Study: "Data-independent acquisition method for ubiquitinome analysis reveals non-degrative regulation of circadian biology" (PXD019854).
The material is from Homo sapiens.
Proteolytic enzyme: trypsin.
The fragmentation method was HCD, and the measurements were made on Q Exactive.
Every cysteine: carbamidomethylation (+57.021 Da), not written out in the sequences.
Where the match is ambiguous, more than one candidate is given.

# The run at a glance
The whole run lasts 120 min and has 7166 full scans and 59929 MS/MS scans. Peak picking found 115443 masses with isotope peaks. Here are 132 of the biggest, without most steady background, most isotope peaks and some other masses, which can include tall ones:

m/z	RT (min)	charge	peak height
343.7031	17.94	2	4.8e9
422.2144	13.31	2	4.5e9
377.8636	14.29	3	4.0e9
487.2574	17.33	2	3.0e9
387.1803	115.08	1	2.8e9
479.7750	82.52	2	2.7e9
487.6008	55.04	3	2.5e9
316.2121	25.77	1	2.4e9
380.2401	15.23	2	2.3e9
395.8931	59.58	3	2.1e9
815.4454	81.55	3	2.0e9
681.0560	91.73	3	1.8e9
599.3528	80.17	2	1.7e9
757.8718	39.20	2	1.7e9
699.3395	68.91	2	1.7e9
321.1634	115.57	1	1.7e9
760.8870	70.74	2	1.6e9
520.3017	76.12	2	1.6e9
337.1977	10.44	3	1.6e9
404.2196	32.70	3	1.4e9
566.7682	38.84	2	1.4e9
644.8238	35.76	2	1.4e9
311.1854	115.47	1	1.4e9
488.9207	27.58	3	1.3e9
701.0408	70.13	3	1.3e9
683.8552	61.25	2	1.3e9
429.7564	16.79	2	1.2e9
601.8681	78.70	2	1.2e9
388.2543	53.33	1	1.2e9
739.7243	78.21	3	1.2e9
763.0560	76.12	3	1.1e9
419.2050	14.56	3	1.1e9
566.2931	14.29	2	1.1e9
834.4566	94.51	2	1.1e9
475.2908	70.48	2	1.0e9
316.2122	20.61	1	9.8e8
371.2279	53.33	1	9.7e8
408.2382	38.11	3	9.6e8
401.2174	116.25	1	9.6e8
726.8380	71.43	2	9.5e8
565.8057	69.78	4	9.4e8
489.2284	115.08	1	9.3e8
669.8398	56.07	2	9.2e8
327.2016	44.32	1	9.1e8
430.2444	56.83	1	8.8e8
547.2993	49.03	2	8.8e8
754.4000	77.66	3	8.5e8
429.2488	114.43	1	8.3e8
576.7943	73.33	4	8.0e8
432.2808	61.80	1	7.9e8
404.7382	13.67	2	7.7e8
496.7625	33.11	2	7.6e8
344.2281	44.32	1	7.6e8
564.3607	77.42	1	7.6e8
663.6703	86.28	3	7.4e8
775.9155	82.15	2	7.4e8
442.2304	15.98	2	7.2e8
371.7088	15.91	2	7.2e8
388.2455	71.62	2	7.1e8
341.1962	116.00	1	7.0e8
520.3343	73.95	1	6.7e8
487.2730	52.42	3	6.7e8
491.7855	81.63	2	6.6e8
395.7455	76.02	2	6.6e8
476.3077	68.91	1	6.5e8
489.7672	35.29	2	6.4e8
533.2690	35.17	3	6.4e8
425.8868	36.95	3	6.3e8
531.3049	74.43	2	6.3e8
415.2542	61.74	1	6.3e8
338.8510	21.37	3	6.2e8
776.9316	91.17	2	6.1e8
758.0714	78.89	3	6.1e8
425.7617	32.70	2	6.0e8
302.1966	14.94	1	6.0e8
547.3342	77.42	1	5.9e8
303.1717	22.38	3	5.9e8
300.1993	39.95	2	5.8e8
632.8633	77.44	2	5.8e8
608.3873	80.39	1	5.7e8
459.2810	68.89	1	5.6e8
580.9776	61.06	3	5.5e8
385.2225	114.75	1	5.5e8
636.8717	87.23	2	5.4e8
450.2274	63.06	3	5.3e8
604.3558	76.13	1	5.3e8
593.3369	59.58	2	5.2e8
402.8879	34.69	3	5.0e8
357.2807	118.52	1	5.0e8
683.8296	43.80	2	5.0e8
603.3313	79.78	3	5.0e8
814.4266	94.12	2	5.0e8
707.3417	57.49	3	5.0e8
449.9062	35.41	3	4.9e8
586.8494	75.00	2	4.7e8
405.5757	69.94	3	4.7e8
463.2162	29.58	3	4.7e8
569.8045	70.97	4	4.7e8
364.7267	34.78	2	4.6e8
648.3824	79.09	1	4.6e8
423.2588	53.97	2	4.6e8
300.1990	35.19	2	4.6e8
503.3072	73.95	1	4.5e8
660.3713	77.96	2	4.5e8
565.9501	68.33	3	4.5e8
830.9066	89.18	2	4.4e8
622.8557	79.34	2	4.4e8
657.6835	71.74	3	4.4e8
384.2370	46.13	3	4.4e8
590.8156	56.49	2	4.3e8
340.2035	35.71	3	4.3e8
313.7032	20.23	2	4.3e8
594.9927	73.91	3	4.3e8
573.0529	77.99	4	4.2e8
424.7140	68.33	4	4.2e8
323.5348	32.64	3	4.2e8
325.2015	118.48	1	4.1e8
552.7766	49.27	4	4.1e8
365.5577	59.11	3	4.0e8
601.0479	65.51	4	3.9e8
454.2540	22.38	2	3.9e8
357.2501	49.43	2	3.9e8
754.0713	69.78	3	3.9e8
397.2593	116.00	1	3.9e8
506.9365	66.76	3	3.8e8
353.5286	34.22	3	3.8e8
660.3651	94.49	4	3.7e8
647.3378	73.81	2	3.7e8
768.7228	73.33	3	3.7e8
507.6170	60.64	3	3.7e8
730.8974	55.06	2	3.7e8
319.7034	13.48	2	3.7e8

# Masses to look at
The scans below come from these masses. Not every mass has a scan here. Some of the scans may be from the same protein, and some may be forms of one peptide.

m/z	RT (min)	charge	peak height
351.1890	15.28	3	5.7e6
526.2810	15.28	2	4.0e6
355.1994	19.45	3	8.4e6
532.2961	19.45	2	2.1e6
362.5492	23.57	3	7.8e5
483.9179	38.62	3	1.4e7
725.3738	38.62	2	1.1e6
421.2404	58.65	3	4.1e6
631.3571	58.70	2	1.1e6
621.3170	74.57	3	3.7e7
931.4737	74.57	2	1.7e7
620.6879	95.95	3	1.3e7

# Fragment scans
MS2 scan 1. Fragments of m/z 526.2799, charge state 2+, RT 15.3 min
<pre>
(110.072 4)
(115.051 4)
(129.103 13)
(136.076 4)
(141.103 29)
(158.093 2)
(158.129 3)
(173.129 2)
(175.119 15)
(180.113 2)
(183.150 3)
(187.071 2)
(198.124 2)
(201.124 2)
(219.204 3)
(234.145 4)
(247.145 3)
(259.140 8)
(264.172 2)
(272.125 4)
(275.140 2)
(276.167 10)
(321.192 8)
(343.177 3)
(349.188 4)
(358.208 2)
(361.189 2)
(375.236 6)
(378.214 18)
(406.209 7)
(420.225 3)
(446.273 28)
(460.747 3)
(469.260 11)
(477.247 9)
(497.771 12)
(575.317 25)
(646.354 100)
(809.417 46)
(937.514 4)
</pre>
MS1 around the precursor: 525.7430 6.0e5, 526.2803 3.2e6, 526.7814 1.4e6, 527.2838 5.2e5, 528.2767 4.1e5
Fragment assignments: 175.119: y1 +R; 276.167: y2 +T; 375.236: y3 +V; 446.273: y4 +A; 575.317: y5 +E; 646.354: y6 +A; 809.417: y7 +Y; 406.209: b2 +K(+114.04)Y; 477.247: b3 +A; 158.093: y1-NH3; 259.140: y2-NH3; 358.208: y3-NH3; 378.214: a2; 173.129: int. VT-CO; 201.124: int. VT; 272.125: int. AEA; 136.076: Imm-Y
Ranking:
1) K(+114.04)YAEAVTR: 99%

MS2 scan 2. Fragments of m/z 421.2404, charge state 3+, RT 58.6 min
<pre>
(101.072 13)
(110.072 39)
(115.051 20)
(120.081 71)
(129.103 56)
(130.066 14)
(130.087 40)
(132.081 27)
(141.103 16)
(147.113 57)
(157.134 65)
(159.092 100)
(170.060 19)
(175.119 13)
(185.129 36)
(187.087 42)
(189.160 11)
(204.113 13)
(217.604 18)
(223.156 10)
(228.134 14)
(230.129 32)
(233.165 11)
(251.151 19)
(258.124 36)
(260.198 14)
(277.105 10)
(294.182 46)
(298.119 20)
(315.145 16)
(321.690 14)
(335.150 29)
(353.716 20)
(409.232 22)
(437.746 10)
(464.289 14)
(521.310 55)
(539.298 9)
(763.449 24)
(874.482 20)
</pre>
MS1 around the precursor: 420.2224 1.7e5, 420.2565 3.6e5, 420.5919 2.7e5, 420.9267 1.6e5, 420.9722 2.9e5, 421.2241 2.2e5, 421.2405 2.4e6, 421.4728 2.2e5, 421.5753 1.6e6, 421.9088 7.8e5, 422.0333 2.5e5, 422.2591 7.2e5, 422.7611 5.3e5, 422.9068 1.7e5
Fragment assignments: 147.113: y1 +K; 294.182: y2 +F; 464.289: y4 +GI; 521.310: y5 +G; 763.449: y6 +K(+114.04); 539.298: y8++ +WQ; 185.129: b2 +IA; 129.103: y1-H2O; 130.087: y1-NH3; 874.482: y7-NH3; 437.746: y7-NH3++; 157.134: a2; 115.051: int. GG; 228.134: int. GGI; 230.129: int. AW-CO; 258.124: int. AW; 315.145: int. WQ; 101.072: Imm-Q; 120.081: Imm-F; 159.092: Imm-W
Ranking:
1) IAWQK(+114.04)GGIFK: 99%

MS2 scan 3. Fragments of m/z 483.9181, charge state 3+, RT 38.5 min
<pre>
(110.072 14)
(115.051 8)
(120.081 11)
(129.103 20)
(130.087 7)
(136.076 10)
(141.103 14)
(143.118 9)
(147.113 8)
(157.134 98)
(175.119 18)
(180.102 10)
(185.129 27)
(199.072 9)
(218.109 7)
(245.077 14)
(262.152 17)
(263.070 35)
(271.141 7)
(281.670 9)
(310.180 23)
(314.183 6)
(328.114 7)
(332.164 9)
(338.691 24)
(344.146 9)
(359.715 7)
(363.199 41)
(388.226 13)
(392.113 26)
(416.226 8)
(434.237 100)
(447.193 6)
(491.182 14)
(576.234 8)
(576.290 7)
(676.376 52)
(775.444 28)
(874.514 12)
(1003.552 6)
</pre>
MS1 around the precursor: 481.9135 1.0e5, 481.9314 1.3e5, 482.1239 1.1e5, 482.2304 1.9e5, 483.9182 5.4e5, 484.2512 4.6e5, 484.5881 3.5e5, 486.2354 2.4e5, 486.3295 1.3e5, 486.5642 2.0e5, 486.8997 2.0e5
Fragment assignments: 175.119: y1 +R; 262.152: y2 +S; 363.199: y3 +T; 434.237: y4 +A; 676.376: y5 +K(+114.04); 338.691: y5++; 775.444: y6 +V; 388.226: y6++; 874.514: y7 +V; 1003.552: y8 +E; 185.129: b2 +AL; 332.164: b3 +M(+15.99); 447.193: b4 +D; 576.234: b5 +E; 416.226: y4-H2O; 157.134: a2; 245.077: int. DE; 263.070: int. M(+15.99)D; 314.183: int. K(+114.04)A; 344.146: int. DEV; 392.113: int. M(+15.99)DE; 491.182: int. M(+15.99)DEV
Ranking:
1) ALM(+15.99)DEVVK(+114.04)ATSR: 99%

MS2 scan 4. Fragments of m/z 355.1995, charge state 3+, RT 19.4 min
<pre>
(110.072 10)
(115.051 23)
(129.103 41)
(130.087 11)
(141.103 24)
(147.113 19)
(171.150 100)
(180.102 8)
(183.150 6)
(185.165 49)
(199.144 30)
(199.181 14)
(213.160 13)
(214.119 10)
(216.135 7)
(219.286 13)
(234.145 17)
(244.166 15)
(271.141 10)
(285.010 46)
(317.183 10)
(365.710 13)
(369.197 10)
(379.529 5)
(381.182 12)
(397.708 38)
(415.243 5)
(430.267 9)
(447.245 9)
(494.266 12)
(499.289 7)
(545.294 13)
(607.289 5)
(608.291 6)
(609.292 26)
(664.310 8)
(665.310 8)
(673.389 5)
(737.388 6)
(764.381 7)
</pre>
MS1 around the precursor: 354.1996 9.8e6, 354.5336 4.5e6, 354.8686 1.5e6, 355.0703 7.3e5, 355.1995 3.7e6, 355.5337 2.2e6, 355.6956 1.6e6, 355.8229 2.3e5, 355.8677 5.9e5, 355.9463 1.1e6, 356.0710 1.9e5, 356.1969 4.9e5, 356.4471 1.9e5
Fragment assignments: 147.113: y1 +K; 234.145: y2 +S; 381.182: y3 +M(+15.99); 494.266: y4 +L; 609.292: y5 +D; 213.160: b2 +IV; 129.103: y1-H2O; 130.087: y1-NH3; 216.135: y2-H2O; 317.183: y3-CH4SO; 430.267: y4-CH4SO; 545.294: y5-CH4SO; 185.165: a2
Ranking:
1) IVK(+114.04)DLM(+15.99)SK: 99%

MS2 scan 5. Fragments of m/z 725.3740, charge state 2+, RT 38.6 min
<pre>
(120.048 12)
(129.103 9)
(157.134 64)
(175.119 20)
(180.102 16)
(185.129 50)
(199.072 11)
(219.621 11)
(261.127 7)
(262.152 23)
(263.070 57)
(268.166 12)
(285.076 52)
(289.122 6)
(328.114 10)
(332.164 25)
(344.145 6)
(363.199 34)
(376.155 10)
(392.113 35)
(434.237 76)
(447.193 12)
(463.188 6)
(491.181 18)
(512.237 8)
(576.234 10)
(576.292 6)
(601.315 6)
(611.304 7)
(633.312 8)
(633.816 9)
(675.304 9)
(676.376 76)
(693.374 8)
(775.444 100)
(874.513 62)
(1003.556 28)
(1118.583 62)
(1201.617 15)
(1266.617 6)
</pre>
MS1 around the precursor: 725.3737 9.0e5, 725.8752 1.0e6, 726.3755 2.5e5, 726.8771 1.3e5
Same neutral mass as scan 3, at another charge and at about the same time. Shared peaks include scan 3's y1, y2, y3, y4, y5, y6, y7 and y8.
Fragment assignments: 175.119: y1 +R; 262.152: y2 +S; 363.199: y3 +T; 434.237: y4 +A; 676.376: y5 +K(+114.04); 775.444: y6 +V; 874.513: y7 +V; 1003.556: y8 +E; 1118.583: y9 +D; 633.312: y10++ +M(+15.99); 185.129: b2 +AL; 332.164: b3 +M(+15.99); 447.193: b4 +D; 576.234: b5 +E; 675.304: b6 +V; 1201.617: y10-CH4SO; 601.315: y10-CH4SO++; 268.166: b3-CH4SO; 512.237: b5-CH4SO; 611.304: b6-CH4SO; 157.134: a2; 693.374: p-CH4SO++; 261.127: int. LM(+15.99); 263.070: int. M(+15.99)D; 344.145: int. DEV; 376.155: int. LM(+15.99)D; 392.113: int. M(+15.99)DE; 491.181: int. M(+15.99)DEV; 633.816: y10++ M+1
Ranking:
1) ALM(+15.99)DEVVK(+114.04)ATSR: 99%

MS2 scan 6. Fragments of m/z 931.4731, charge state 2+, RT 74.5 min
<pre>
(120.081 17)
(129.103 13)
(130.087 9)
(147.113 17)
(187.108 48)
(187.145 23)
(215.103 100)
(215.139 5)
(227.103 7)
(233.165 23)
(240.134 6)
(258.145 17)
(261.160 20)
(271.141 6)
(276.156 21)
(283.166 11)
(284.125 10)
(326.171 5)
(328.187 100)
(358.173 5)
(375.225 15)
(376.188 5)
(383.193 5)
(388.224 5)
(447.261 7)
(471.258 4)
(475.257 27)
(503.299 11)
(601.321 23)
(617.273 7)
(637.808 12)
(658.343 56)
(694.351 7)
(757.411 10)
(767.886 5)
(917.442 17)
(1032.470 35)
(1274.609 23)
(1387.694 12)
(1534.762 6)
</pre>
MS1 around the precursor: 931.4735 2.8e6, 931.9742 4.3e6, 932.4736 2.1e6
Fragment assignments: 147.113: y1 +K; 276.156: y2 +E; 375.225: y3 +V; 601.321: y5 +PE; 658.343: y6 +G; 757.411: y7 +V; 917.442: y8 +C; 1032.470: y9 +D; 1274.609: y10 +K(+114.04); 637.808: y10++; 1387.694: y11 +L; 694.351: y11++; 1534.762: y12 +F; 767.886: y12++; 215.103: b2 +DV; 328.187: b3 +L; 475.257: b4 +F; 129.103: y1-H2O; 130.087: y1-NH3; 258.145: y2-H2O; 187.108: a2; 447.261: a4; 227.103: int. PE; 233.165: int. LF-CO; 261.160: int. LF; 284.125: int. GPE; 326.171: int. PEV; 358.173: int. K(+114.04)D; 383.193: int. VGPE; 471.258: int. LK(+114.04)D; 503.299: int. FLK(+114.04); 617.273: int. K(+114.04)DCV; 120.081: Imm-F
Ranking:
1) DVLFLK(+114.04)DCVGPEVEK: 99%

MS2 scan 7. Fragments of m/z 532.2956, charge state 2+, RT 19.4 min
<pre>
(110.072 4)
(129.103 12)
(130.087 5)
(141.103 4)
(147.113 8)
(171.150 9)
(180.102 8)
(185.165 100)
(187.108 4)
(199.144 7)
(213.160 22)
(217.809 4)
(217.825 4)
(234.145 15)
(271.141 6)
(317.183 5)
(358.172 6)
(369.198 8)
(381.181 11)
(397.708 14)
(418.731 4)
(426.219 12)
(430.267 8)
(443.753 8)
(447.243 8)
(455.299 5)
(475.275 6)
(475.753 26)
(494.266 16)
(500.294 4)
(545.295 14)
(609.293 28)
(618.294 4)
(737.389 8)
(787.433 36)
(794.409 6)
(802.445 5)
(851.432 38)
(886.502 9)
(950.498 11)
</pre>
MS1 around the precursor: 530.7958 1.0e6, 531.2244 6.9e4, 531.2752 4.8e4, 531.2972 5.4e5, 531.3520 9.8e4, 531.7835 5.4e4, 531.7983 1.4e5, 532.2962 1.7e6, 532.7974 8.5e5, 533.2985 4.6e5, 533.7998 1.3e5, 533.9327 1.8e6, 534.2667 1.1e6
The same neutral mass as scan 4, in a different charge state and at about the same time. Recurring here: scan 4's b2, y1, y2, y3, y4 and y5.
Fragment assignments: 147.113: y1 +K; 234.145: y2 +S; 381.181: y3 +M(+15.99); 494.266: y4 +L; 609.293: y5 +D; 851.432: y6 +K(+114.04); 426.219: y6++; 950.498: y7 +V; 475.753: y7++; 213.160: b2 +IV; 455.299: b3 +K(+114.04); 129.103: y1-H2O; 130.087: y1-NH3; 317.183: y3-CH4SO; 430.267: y4-CH4SO; 545.295: y5-CH4SO; 787.433: y6-CH4SO; 886.502: y7-CH4SO; 443.753: y7-CH4SO++; 185.165: a2; 500.294: p-CH4SO++; 358.172: int. K(+114.04)D; 618.294: int. K(+114.04)DLM(+15.99)
Ranking:
1) IVK(+114.04)DLM(+15.99)SK: 99%

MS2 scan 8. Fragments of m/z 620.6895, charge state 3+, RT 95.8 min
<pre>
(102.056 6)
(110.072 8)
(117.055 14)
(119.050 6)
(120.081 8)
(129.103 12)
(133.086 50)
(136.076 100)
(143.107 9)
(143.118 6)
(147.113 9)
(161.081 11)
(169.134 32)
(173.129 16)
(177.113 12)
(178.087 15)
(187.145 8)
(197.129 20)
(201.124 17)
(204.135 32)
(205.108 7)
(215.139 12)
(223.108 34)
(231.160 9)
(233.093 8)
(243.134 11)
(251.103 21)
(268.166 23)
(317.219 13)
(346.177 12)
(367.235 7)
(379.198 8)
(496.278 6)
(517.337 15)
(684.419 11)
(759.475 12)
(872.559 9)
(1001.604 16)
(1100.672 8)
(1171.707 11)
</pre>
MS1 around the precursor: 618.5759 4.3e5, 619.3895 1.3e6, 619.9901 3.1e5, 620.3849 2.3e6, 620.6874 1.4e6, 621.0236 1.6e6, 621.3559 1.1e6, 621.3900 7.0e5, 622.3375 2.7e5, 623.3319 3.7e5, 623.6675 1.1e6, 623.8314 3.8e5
Fragment assignments: 147.113: y1 +K; 204.135: y2 +G; 317.219: y3 +L; 517.337: y5 +SL; 759.475: y6 +K(+114.04); 872.559: y7 +L; 1001.604: y8 +E; 1100.672: y9 +V; 1171.707: y10 +A; 684.419: y12++ +PV; 251.103: b2 +YS; 129.103: y1-H2O; 233.093: b2-H2O; 346.177: b3-H2O; 223.108: a2; 169.134: int. PV-CO; 173.129: int. SL-CO; 197.129: int. PV; 201.124: int. SL; 215.139: int. LE-CO; 243.134: int. LE; 268.166: int. PVA; 367.235: int. PVAV; 496.278: int. PVAVE; 102.056: Imm-E; 136.076: Imm-Y
Ranking:
1) YSLEPVAVELK(+114.04)SLLGK: 99%

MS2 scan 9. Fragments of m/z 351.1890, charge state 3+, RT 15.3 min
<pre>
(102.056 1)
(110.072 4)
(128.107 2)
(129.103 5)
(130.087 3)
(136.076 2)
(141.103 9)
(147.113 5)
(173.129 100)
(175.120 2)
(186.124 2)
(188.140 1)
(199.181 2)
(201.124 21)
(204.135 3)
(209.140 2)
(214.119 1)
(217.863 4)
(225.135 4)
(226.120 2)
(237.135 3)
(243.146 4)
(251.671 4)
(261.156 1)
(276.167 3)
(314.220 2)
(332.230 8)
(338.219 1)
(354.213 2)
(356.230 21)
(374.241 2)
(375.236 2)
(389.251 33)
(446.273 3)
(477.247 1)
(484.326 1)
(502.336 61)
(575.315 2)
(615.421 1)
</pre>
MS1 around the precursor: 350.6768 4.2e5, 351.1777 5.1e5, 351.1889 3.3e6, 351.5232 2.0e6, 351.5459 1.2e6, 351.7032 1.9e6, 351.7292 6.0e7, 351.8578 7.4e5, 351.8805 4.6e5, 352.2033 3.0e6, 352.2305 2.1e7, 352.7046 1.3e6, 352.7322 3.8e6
Same neutral mass as scan 1, at another charge and at about the same time. Recurring here: scan 1's b3, y1, y2, y3, y4 and y5.
Fragment assignments: 175.120: y1 +R; 276.167: y2 +T; 375.236: y3 +V; 446.273: y4 +A; 575.315: y5 +E; 477.247: b3 +K(+114.04)YA; 102.056: Imm-E; 136.076: Imm-Y
Ranking:
1) K(+114.04)YAEAVTR: 90%

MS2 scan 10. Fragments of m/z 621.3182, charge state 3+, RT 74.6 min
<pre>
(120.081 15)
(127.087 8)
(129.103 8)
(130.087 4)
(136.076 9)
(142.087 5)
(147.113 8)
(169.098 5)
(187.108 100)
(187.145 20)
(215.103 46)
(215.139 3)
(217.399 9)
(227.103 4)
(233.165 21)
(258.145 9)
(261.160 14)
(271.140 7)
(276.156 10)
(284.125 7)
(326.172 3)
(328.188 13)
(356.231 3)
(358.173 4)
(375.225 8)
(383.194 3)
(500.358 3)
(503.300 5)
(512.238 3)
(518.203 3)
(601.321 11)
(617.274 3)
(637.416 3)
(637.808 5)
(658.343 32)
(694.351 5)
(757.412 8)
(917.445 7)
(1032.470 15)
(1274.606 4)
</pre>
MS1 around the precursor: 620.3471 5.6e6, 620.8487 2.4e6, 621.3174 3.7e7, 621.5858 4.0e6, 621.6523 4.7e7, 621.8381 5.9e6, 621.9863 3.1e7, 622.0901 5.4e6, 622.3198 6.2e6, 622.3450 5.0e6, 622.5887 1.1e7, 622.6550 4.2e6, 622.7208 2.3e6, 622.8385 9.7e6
Same neutral mass as scan 6, in a different charge state and at about the same time. Shared peaks include scan 6's y5, y6, y7, y8, y9, y10, y10++ and y11++.
Fragment assignments: 147.113: y1 +K; 276.156: y2 +E; 375.225: y3 +V; 601.321: y5 +PE; 658.343: y6 +G; 757.412: y7 +V; 917.445: y8 +C; 1032.470: y9 +D; 1274.606: y10 +K(+114.04); 637.808: y10++; 694.351: y11++ +L; 215.103: b2 +DV; 328.188: b3 +L; 129.103: y1-H2O; 130.087: y1-NH3; 258.145: y2-H2O; 187.108: a2; 227.103: int. PE; 233.165: int. LF-CO; 261.160: int. LF; 284.125: int. GPE; 326.172: int. PEV; 356.231: int. LK(+114.04); 358.173: int. K(+114.04)D; 383.194: int. VGPE; 503.300: int. FLK(+114.04); 518.203: int. K(+114.04)DC; 617.274: int. K(+114.04)DCV; 120.081: Imm-F
Ranking:
1) DVLFLK(+114.04)DCVGPEVEK: 99%

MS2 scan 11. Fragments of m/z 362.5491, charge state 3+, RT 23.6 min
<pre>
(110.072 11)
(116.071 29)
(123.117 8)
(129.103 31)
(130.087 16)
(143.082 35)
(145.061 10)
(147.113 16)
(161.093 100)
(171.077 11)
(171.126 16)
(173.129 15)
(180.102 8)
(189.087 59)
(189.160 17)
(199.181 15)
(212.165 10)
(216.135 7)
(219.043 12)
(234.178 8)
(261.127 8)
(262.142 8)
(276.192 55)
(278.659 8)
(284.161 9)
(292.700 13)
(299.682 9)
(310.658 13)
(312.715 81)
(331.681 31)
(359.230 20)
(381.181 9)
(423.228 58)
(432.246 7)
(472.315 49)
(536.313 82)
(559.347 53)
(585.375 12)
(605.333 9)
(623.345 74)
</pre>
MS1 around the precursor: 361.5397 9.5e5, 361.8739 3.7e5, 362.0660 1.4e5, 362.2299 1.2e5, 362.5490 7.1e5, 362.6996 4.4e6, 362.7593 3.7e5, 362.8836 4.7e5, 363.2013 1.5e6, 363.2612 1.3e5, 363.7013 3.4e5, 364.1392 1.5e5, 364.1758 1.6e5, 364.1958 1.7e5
Fragment assignments: 147.113: y1 +K; 262.142: y2 +D; 432.246: y4 +VA; 129.103: y1-H2O; 130.087: y1-NH3; 199.181: a2
Ranking:
1) ILGGAK(+114.04)VADK: 60%

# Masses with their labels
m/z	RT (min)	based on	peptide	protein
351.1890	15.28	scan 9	K(+114.04)YAEAVTR	PGK1
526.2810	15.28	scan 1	K(+114.04)YAEAVTR	PGK1
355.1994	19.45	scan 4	IVK(+114.04)DLM(+15.99)SK	PGK1
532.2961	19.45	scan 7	IVK(+114.04)DLM(+15.99)SK	PGK1
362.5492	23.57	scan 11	ILGGAK(+114.04)VADK (uncertain)	PGK1 (or a close relative), if the peptide is right
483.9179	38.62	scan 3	ALM(+15.99)DEVVK(+114.04)ATSR	PGK1
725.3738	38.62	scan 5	ALM(+15.99)DEVVK(+114.04)ATSR	PGK1
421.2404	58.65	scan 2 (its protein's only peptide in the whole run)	IAWQK(+114.04)GGIFK	FPGS (rests on one peptide)
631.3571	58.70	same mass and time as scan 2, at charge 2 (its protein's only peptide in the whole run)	IAWQK(+114.04)GGIFK	FPGS (rests on one peptide)
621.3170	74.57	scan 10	DVLFLK(+114.04)DCVGPEVEK	PGK1
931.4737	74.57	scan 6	DVLFLK(+114.04)DCVGPEVEK	PGK1
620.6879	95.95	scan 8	YSLEPVAVELK(+114.04)SLLGK	PGK1

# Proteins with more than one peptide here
- Scans 1, 3, 4, 5, 6, 7, 8, 9 and 10: 5 peptides of Phosphoglycerate kinase 1 (PGK1, P00558). These scans cover residues 76-106, 265-272, 323-330 and 354-365 of its 417 residues. Scan 11 may belong here too.